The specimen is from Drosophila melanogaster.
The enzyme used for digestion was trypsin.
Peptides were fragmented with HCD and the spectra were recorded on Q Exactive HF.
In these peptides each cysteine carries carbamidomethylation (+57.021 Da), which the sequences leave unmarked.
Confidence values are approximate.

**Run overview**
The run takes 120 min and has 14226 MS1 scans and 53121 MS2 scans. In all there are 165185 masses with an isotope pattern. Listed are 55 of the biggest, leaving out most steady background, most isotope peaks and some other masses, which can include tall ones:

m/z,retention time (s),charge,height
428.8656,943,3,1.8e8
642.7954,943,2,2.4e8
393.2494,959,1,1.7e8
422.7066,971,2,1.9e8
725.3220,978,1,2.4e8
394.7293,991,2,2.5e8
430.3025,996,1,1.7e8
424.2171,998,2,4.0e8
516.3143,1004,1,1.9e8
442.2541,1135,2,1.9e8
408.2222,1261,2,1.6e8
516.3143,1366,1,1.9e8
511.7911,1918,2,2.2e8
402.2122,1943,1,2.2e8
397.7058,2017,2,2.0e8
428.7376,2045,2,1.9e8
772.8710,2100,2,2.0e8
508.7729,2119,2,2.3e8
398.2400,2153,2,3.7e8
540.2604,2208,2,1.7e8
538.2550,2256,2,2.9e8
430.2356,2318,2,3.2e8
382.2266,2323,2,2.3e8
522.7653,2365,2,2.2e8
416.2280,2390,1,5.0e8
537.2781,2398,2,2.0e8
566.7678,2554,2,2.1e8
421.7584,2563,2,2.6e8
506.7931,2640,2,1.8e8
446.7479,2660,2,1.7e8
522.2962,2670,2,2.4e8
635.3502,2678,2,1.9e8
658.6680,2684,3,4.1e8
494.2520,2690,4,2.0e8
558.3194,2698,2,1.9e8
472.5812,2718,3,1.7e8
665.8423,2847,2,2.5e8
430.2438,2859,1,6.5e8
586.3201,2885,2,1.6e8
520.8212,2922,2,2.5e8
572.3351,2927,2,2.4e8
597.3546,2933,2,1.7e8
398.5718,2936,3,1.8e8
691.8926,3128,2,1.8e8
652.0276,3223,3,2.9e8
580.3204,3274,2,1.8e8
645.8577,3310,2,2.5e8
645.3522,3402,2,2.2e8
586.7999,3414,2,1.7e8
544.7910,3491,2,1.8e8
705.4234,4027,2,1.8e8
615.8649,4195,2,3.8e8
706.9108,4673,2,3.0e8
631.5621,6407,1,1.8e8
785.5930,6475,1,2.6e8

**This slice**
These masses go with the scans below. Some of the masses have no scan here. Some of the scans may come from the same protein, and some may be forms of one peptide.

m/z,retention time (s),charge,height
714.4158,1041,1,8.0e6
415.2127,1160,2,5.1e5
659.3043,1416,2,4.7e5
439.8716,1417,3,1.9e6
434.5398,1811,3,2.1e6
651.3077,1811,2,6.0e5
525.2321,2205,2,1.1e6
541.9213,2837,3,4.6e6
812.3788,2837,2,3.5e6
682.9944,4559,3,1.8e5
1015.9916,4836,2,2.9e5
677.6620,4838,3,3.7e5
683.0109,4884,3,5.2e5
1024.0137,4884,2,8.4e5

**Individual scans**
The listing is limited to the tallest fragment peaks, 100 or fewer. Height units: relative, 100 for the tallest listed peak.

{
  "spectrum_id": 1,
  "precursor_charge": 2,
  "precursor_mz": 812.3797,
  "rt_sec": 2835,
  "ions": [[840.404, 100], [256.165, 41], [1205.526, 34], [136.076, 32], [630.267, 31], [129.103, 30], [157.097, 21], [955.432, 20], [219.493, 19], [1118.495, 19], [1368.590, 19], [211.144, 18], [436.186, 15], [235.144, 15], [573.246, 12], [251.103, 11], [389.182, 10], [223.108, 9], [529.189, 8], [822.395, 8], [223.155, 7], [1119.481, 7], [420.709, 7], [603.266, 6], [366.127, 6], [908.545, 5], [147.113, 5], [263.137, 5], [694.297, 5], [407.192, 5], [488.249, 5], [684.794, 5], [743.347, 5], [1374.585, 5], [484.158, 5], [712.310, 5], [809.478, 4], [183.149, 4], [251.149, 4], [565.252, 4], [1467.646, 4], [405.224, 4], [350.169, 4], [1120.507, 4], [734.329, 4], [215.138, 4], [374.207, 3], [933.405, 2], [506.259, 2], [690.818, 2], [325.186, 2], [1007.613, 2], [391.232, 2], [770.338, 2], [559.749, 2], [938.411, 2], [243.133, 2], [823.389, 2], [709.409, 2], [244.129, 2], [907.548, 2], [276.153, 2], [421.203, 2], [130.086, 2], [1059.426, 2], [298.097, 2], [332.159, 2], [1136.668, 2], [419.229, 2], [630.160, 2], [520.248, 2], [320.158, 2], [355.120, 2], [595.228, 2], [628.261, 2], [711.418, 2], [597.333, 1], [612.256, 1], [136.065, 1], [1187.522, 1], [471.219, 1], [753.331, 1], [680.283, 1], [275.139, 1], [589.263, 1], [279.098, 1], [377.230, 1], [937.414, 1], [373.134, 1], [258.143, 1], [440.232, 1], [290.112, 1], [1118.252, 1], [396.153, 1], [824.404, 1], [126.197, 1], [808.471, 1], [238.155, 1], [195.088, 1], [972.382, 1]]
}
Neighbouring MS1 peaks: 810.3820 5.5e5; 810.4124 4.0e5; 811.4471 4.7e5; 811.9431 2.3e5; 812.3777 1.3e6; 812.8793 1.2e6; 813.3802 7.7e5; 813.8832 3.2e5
Candidate peptides:
1) GVVYSYDPIGHCEK (prob. 0.99)
Protein: Proteasome subunit beta type-1 (Prosbeta6, P40304)
Peak annotations: {"147.113": "y1+", "276.153": "y2+", "436.186": "y3+", "573.246": "y4+", "630.267": "y5+", "743.347": "y6+", "840.404": "y7+", "420.709": "y7++", "955.432": "y8+", "1118.495": "y9+", "559.749": "y9++", "1205.526": "y10+", "603.266": "y10++", "1368.590": "y11+", "684.794": "y11++", "1467.646": "y12+", "734.329": "y12++", "157.097": "b2+", "256.165": "b3+", "419.229": "b4+", "506.259": "b5+", "130.086": "y1-NH3+", "258.143": "y2-H2O+", "612.256": "y5-H2O+", "822.395": "y7-H2O+", "937.414": "y8-H2O+", "938.411": "y8-NH3+", "1187.522": "y10-H2O+", "238.155": "b3-H2O+", "488.249": "b5-H2O+", "129.103": "a2+", "391.232": "a4+", "183.149": "internal PI-CO", "195.088": "internal GH", "211.144": "internal PI", "223.108": "internal YS-CO", "235.144": "internal VY-CO", "251.103": "internal YS", "263.137": "internal VY", "279.098": "internal YD", "298.097": "internal HC", "332.159": "internal VYS-H2O", "350.169": "internal VYS", "355.120": "internal GHC", "366.127": "internal SYD", "405.224": "internal PIGH", "484.158": "internal GHCE", "565.252": "internal PIGHC", "694.297": "internal PIGHCE", "136.076": "immonium Y"}

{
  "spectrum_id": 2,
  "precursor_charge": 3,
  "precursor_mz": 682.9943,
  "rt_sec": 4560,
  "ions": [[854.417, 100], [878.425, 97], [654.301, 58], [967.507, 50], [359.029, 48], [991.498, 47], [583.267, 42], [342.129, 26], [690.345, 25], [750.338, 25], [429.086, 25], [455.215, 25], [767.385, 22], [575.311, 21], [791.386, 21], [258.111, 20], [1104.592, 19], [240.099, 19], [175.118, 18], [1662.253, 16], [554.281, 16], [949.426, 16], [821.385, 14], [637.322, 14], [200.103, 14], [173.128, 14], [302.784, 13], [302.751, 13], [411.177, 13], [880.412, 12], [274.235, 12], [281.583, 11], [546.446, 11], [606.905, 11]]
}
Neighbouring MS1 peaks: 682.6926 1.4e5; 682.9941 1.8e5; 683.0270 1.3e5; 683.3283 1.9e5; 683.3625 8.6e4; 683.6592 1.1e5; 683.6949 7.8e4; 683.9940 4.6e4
Candidate peptides:
1) TM(+15.99)TTEAVAQMLSIAMYNR (prob. 0.98)
Protein: Proteasome subunit beta type-1 (Prosbeta6, P40304)
Peak annotations: {"175.118": "y1+", "583.267": "y4+", "654.301": "y5+", "767.385": "y6+", "854.417": "y7+", "967.507": "y8+", "750.338": "b7+", "821.385": "b8+", "949.426": "b9+", "690.345": "y12-NH3++", "200.103": "internal AQ"}

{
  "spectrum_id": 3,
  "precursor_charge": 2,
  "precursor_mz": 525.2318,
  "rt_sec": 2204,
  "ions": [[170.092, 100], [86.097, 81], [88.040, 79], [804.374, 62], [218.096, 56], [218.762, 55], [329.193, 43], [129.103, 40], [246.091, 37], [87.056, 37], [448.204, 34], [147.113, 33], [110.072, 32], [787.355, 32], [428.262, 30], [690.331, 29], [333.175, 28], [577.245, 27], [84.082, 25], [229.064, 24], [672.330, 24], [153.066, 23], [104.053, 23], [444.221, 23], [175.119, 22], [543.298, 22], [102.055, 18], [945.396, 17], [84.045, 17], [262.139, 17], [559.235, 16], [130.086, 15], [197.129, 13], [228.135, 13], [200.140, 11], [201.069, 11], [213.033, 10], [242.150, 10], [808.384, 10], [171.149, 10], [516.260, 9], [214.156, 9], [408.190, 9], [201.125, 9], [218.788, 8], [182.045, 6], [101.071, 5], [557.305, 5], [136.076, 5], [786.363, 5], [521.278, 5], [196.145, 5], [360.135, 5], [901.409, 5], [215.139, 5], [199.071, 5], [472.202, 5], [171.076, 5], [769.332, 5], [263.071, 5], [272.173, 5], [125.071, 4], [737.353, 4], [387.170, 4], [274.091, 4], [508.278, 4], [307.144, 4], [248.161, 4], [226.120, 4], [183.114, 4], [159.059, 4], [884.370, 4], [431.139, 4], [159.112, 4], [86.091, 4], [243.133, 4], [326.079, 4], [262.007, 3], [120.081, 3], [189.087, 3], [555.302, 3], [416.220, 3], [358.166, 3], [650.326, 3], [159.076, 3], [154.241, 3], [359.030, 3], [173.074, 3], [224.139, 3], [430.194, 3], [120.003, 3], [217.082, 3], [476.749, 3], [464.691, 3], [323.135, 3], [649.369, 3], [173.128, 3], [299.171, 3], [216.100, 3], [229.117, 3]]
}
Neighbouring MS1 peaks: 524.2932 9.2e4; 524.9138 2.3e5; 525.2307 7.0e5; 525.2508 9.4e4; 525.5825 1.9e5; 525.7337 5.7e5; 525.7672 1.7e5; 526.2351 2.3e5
Candidate peptides:
1) NMNLEDADK (prob. 0.99)
Protein: Proteasome subunit beta type-1 (Prosbeta6, P40304)
Peak annotations: {"147.113": "y1+", "262.139": "y2+", "333.175": "y3+", "448.204": "y4+", "577.245": "y5+", "690.331": "y6+", "804.374": "y7+", "246.091": "b2+", "360.135": "b3+", "129.103": "y1-H2O+", "130.086": "y1-NH3+", "430.194": "y4-H2O+", "559.235": "y5-H2O+", "786.363": "y7-H2O+", "787.355": "y7-NH3+", "229.064": "b2-NH3+", "87.056": "a1+", "218.096": "a2+", "200.140": "internal NL-CO", "215.139": "internal LE-CO", "228.135": "internal NL", "243.133": "internal LE", "431.139": "internal EDAD", "472.202": "internal NLED", "84.045": "immonium E-H2O", "84.082": "immonium K-NH3", "86.097": "immonium L/I", "88.040": "immonium D", "102.055": "immonium E", "104.053": "immonium M"}
Probably mixed in: QLASEICTK [z=2] - b2+ 242.150, y2+ 248.161, y3+ 408.190, y4+ 521.278, y6+ 737.353, y7+ 808.384

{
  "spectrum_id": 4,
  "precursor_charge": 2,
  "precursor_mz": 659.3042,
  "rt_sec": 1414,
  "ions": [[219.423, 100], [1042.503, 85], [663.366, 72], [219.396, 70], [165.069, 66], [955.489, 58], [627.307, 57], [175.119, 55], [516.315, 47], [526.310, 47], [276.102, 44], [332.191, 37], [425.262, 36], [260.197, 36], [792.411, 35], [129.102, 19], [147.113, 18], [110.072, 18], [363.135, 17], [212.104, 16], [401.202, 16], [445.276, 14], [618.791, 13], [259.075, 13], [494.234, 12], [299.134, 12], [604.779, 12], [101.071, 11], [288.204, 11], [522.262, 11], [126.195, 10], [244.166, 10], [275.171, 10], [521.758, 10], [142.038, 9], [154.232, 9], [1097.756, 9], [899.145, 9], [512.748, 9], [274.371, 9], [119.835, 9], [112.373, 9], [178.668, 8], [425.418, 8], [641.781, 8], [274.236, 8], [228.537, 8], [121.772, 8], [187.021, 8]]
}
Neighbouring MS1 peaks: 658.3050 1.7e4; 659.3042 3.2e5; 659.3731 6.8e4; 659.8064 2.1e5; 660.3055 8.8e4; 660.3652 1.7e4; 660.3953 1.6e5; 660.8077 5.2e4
Candidate peptides:
1) M(+15.99)QSYEHTHLR (prob. 0.99)
Protein: Proteasome subunit beta type-1 (Prosbeta6, P40304)
Peak annotations: {"175.119": "y1+", "288.204": "y2+", "425.262": "y3+", "526.310": "y4+", "663.366": "y5+", "332.191": "y5++", "792.411": "y6+", "1042.503": "y8+", "521.758": "y8++", "276.102": "b2+", "363.135": "b3+", "512.748": "y8-H2O++", "212.104": "b2-CH4SO+", "259.075": "b2-NH3+", "299.134": "b3-CH4SO+", "627.307": "precursor-CH4SO++", "101.071": "immonium Q", "110.072": "immonium H", "522.262": "y8++ iso1"}

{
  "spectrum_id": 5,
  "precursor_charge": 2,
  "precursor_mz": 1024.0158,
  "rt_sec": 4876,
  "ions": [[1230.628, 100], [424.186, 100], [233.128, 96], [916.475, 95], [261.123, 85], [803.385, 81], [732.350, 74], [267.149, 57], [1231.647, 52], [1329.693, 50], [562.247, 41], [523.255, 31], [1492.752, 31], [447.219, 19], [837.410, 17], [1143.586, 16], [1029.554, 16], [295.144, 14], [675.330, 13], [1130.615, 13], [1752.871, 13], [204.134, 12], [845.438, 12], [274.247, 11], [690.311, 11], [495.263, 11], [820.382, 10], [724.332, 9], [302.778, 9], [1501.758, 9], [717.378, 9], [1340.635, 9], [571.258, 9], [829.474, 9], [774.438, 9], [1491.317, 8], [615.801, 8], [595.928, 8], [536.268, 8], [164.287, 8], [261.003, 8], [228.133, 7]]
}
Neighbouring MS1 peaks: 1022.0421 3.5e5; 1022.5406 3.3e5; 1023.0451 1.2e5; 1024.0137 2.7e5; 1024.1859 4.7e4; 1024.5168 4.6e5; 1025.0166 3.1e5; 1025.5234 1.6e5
Candidate peptides:
1) FFPYYVSNILAGIDNEGK (prob. 0.99)
Protein: Proteasome subunit beta type-1 (Prosbeta6, P40304)
Peak annotations: {"204.134": "y2+", "447.219": "y4+", "562.247": "y5+", "675.330": "y6+", "732.350": "y7+", "803.385": "y8+", "916.475": "y9+", "1029.554": "y10+", "1143.586": "y11+", "1230.628": "y12+", "1329.693": "y13+", "1492.752": "y14+", "1752.871": "y16+", "295.144": "b2+", "267.149": "a2+", "228.133": "internal NI", "233.128": "internal PY-CO", "261.123": "internal PY", "424.186": "internal PYY", "523.255": "internal PYYV", "724.332": "internal PYYVSN"}

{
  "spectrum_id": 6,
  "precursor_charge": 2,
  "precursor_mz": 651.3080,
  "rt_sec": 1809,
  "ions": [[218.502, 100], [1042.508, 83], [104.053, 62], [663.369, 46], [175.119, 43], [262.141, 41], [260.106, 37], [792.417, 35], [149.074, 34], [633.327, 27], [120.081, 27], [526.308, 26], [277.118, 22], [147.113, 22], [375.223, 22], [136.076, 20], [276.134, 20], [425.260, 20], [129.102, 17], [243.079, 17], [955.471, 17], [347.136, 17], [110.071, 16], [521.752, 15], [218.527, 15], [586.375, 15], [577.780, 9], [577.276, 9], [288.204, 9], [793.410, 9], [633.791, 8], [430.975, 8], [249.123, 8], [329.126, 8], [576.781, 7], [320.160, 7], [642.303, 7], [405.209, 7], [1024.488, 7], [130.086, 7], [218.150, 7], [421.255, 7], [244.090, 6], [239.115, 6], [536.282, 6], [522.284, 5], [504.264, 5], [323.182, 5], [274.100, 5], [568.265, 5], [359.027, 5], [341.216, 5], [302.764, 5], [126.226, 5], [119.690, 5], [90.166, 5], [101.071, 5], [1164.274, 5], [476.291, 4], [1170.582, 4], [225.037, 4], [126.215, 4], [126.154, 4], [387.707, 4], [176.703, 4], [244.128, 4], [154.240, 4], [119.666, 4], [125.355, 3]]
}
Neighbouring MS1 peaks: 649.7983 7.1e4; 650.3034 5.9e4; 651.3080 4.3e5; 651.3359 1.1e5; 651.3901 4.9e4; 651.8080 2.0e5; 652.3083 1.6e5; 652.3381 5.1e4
Against scan 4, the neutral mass is about 15.99 Da lighter. The peaks in common include that scan's y1+, y2+, y3+, y4+, y5+, y6+, y8+ and y8++. Shifted by that mass: that scan's b2+ to 260.106, b3+ to 347.136.
Candidate peptides:
1) MQSYEHTHLR (prob. 0.99)
Protein: Proteasome subunit beta type-1 (Prosbeta6, P40304)
Peak annotations: {"175.119": "y1+", "288.204": "y2+", "425.260": "y3+", "526.308": "y4+", "663.369": "y5+", "792.417": "y6+", "955.471": "y7+", "1042.508": "y8+", "521.752": "y8++", "1170.582": "y9+", "260.106": "b2+", "347.136": "b3+", "323.182": "y5-H2O++", "387.707": "y6-H2O++", "1024.488": "y8-H2O+", "576.781": "y9-H2O++", "577.276": "y9-NH3++", "243.079": "b2-NH3+", "329.126": "b3-H2O+", "642.303": "precursor-H2O++", "239.115": "internal HT", "101.071": "immonium Q", "104.053": "immonium M", "110.071": "immonium H", "136.076": "immonium Y", "577.780": "y9-NH3++ iso1"}

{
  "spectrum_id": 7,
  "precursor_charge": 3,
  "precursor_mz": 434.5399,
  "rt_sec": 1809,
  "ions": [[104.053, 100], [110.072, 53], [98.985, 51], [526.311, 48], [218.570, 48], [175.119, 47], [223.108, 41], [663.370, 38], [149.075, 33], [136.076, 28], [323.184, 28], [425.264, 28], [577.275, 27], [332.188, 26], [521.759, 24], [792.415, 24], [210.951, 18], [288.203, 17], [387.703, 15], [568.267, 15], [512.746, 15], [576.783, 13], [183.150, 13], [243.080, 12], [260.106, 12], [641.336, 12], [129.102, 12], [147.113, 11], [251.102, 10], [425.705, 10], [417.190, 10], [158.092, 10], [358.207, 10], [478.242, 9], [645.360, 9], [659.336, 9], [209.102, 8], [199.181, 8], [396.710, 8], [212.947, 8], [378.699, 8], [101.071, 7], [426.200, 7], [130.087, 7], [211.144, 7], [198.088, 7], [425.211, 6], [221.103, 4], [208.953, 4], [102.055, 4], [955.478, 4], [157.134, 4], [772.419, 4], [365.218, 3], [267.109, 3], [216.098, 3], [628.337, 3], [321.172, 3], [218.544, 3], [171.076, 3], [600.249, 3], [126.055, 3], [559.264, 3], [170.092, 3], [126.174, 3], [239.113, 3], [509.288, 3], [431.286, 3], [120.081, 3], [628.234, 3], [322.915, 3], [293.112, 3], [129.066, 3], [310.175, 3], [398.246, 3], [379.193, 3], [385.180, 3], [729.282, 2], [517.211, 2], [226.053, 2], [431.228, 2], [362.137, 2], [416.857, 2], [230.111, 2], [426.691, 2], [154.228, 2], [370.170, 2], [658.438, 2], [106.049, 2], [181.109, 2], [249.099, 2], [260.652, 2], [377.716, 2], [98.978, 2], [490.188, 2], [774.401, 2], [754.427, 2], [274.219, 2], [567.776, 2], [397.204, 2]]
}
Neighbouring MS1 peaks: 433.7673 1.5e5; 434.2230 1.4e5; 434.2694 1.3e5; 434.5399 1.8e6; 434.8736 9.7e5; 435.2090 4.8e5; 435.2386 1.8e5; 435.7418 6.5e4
The same neutral mass as scan 6, at another charge and at about the same time. Recurring here: scan 6's y1+, y2+, y3+, y4+, y5+, y6+, y7+ and y8++.
Candidate peptides:
1) MQSYEHTHLR (prob. 0.99)
Protein: Proteasome subunit beta type-1 (Prosbeta6, P40304)
Peak annotations: {"175.119": "y1+", "288.203": "y2+", "425.264": "y3+", "526.311": "y4+", "663.370": "y5+", "332.188": "y5++", "792.415": "y6+", "396.710": "y6++", "955.478": "y7+", "478.242": "y7++", "521.759": "y8++", "260.106": "b2+", "158.092": "y1-NH3+", "509.288": "y4-NH3+", "645.360": "y5-H2O+", "323.184": "y5-H2O++", "774.401": "y6-H2O+", "387.703": "y6-H2O++", "576.783": "y9-H2O++", "577.275": "y9-NH3++", "243.080": "b2-NH3+", "198.088": "internal QS-H2O", "216.098": "internal QS", "221.103": "internal HT-H2O", "223.108": "internal SY-CO", "239.113": "internal HT", "249.099": "internal EH-H2O", "251.102": "internal SY", "267.109": "internal EH", "293.112": "internal YE", "101.071": "immonium Q", "102.055": "immonium E", "104.053": "immonium M", "110.072": "immonium H", "136.076": "immonium Y"}

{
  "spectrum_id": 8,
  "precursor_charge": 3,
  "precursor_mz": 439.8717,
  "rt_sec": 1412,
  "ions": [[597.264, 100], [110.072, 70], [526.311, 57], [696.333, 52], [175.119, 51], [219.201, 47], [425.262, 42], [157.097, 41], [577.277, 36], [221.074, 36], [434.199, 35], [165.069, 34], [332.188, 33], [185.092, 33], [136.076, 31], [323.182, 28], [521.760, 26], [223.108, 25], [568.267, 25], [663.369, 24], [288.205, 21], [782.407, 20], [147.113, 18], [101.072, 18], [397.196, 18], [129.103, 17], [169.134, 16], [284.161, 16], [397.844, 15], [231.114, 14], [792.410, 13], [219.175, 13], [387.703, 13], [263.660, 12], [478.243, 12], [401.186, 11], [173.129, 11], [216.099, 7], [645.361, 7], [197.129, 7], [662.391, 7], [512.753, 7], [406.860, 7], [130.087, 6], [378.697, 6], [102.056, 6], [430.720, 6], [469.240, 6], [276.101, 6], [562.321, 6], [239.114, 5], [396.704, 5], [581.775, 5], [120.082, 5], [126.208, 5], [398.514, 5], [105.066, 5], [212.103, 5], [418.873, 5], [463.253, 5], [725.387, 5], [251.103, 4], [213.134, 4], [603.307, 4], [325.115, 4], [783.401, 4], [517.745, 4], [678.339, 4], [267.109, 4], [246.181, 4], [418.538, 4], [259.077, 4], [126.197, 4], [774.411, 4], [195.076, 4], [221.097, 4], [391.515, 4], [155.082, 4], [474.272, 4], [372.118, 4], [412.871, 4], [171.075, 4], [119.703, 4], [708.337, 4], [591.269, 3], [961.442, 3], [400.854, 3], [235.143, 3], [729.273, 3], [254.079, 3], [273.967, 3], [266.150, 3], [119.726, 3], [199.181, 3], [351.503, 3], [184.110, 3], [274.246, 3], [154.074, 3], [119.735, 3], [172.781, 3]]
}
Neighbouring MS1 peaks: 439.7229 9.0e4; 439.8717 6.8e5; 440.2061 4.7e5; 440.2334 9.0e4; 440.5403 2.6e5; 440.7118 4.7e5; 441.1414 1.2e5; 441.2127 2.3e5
Same neutral mass as scan 4, at another charge and at about the same time. The peaks in common include scan 4's y1+, y2+, y3+, y4+, y5+, y5++, y6+ and y8++.
Candidate peptides:
1) M(+15.99)QSYEHTHLR (prob. 0.99)
Protein: Proteasome subunit beta type-1 (Prosbeta6, P40304)
Peak annotations: {"175.119": "y1+", "288.205": "y2+", "425.262": "y3+", "213.134": "y3++", "526.311": "y4+", "263.660": "y4++", "663.369": "y5+", "332.188": "y5++", "792.410": "y6+", "396.704": "y6++", "478.243": "y7++", "521.760": "y8++", "276.101": "b2+", "645.361": "y5-H2O+", "323.182": "y5-H2O++", "774.411": "y6-H2O+", "387.703": "y6-H2O++", "469.240": "y7-H2O++", "512.753": "y8-H2O++", "577.277": "y9-NH3++", "212.103": "b2-CH4SO+", "259.077": "b2-NH3+", "418.538": "precursor-CH4SO+++", "434.199": "precursor-NH3+++", "216.099": "internal QS", "223.108": "internal SY-CO", "239.114": "internal HT", "251.103": "internal SY", "267.109": "internal EH", "101.072": "immonium Q", "102.056": "immonium E", "110.072": "immonium H", "136.076": "immonium Y", "418.873": "precursor-CH4SO+++ iso1"}

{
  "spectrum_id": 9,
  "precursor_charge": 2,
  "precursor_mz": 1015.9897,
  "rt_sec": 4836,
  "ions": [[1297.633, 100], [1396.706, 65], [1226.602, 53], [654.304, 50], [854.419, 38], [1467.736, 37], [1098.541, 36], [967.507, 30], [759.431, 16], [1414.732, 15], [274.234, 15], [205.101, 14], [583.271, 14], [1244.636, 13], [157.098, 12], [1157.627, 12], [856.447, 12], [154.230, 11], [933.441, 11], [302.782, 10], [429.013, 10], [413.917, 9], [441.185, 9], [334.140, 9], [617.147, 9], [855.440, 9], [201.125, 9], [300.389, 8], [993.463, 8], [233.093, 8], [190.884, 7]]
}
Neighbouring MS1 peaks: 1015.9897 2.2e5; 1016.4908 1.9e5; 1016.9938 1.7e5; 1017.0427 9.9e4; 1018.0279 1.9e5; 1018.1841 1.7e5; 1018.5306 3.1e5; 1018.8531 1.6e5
Compared with scan 2, this peptide measures about 16.00 Da lighter. Recurring here: scan 2's y4+, y5+, y7+ and y8+. Shifted by that mass: that scan's b9+ to 933.441.
Candidate peptides:
1) TMTTEAVAQMLSIAMYNR (prob. 0.99)
Protein: Proteasome subunit beta type-1 (Prosbeta6, P40304)
Peak annotations: {"583.271": "y4+", "654.304": "y5+", "854.419": "y7+", "967.507": "y8+", "1098.541": "y9+", "1226.602": "y10+", "1297.633": "y11+", "1396.706": "y12+", "1467.736": "y13+", "233.093": "b2+", "334.140": "b3+", "933.441": "b9+", "205.101": "a2+", "201.125": "internal LS"}

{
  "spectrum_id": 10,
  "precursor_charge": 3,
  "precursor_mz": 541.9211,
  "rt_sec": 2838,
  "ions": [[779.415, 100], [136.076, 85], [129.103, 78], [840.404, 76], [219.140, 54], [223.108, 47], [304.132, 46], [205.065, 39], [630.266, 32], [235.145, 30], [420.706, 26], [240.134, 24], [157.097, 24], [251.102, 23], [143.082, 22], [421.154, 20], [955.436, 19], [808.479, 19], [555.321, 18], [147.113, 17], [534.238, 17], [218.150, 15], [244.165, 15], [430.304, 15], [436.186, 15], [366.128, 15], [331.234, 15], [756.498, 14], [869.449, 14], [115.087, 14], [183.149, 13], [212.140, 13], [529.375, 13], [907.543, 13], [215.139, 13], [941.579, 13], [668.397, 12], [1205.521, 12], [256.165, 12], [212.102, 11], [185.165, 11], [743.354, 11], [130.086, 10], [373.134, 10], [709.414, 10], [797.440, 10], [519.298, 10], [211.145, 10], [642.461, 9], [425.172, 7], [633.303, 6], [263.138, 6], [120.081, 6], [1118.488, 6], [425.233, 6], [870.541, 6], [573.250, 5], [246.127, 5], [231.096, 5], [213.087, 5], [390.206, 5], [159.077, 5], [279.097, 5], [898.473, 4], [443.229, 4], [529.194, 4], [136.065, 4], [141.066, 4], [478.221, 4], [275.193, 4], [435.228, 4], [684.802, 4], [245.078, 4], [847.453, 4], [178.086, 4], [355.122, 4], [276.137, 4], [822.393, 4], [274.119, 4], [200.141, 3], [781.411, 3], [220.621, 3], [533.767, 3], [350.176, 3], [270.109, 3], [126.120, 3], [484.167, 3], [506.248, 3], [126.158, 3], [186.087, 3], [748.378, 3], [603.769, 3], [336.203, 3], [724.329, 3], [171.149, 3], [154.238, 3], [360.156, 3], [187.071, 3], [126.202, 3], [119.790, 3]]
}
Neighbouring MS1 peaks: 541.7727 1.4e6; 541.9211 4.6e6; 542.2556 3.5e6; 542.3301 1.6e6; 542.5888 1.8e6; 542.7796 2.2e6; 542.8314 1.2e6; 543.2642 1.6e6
Same neutral mass as scan 1, at another charge and at about the same time. Shared peaks include that scan's y5+, y6+, y7+, y7++, y8+, y9+, y10+ and y11++.
Candidate peptides:
1) GVVYSYDPIGHCEK (prob. 0.99)
Protein: Proteasome subunit beta type-1 (Prosbeta6, P40304)
Peak annotations: {"147.113": "y1+", "436.186": "y3+", "573.250": "y4+", "630.266": "y5+", "743.354": "y6+", "840.404": "y7+", "420.706": "y7++", "955.436": "y8+", "478.221": "y8++", "1118.488": "y9+", "1205.521": "y10+", "684.802": "y11++", "157.097": "b2+", "256.165": "b3+", "130.086": "y1-NH3+", "822.393": "y7-H2O+", "129.103": "a2+", "366.128": "internal SYD", "529.194": "internal YSYD", "136.076": "immonium Y"}

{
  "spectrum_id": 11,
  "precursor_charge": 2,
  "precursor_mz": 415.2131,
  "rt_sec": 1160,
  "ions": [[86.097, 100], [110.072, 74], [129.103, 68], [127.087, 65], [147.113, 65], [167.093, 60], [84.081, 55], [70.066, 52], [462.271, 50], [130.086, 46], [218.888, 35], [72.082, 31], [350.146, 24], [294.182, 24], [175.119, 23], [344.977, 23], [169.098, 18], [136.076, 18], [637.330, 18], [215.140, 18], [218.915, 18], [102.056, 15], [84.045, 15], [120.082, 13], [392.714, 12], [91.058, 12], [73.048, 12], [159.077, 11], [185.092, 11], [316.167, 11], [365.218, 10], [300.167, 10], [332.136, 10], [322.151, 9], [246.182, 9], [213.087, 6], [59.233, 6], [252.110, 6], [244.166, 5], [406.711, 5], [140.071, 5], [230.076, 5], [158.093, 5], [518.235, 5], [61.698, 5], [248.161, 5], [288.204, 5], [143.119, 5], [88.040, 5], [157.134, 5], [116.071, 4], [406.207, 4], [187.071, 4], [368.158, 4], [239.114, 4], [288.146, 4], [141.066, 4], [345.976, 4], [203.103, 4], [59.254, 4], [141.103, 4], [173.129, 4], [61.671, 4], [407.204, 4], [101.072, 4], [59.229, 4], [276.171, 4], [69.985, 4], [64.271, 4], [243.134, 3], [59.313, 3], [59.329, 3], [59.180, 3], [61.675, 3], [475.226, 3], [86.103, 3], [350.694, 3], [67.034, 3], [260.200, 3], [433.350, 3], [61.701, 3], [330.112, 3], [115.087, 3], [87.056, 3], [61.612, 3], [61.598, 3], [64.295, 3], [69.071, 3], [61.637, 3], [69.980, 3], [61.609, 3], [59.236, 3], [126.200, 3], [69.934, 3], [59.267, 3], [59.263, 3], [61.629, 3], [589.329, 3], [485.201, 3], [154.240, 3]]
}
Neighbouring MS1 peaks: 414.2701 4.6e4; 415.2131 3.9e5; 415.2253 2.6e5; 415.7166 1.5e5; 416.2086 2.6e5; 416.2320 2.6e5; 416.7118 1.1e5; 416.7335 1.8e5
Candidate peptides:
1) ETHPAFK (prob. 0.95)
Protein: Elongator complex protein 4 (Elp4, Q9VMQ7)
Peak annotations: {"147.113": "y1+", "294.182": "y2+", "365.218": "y3+", "462.271": "y4+", "300.167": "y5++", "350.694": "y6++", "368.158": "b3+", "129.103": "y1-H2O+", "130.086": "y1-NH3+", "276.171": "y2-H2O+", "213.087": "b2-H2O+", "350.146": "b3-H2O+", "518.235": "b5-H2O+", "102.056": "a1+", "203.103": "a2+", "406.207": "precursor-H2O++", "316.167": "internal PAF", "407.204": "internal THPA", "70.066": "immonium P", "84.045": "immonium E-H2O", "84.081": "immonium K-NH3", "110.072": "immonium H", "120.082": "immonium F"}

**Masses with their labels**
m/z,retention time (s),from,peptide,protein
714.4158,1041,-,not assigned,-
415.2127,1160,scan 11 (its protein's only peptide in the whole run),ETHPAFK,Elp4 (rests on one peptide)
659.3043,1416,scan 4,M(+15.99)QSYEHTHLR,Prosbeta6
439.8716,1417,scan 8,M(+15.99)QSYEHTHLR,Prosbeta6
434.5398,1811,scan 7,MQSYEHTHLR,Prosbeta6
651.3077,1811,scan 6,MQSYEHTHLR,Prosbeta6
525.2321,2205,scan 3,NMNLEDADK,Prosbeta6
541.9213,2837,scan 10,GVVYSYDPIGHCEK,Prosbeta6
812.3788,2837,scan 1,GVVYSYDPIGHCEK,Prosbeta6
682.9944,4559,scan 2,TM(+15.99)TTEAVAQMLSIAMYNR,Prosbeta6
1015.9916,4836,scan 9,TMTTEAVAQMLSIAMYNR,Prosbeta6
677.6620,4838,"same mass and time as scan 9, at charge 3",TMTTEAVAQMLSIAMYNR,Prosbeta6
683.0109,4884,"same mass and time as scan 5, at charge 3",FFPYYVSNILAGIDNEGK,Prosbeta6
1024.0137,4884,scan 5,FFPYYVSNILAGIDNEGK,Prosbeta6

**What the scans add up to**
- Scans 1, 2, 3, 4, 5, 6, 7, 8, 9 and 10: 5 peptides of Proteasome subunit beta type-1 (Prosbeta6, P40304). These scans cover residues 92-119, 121-152 and 177-185 of its 235 residues.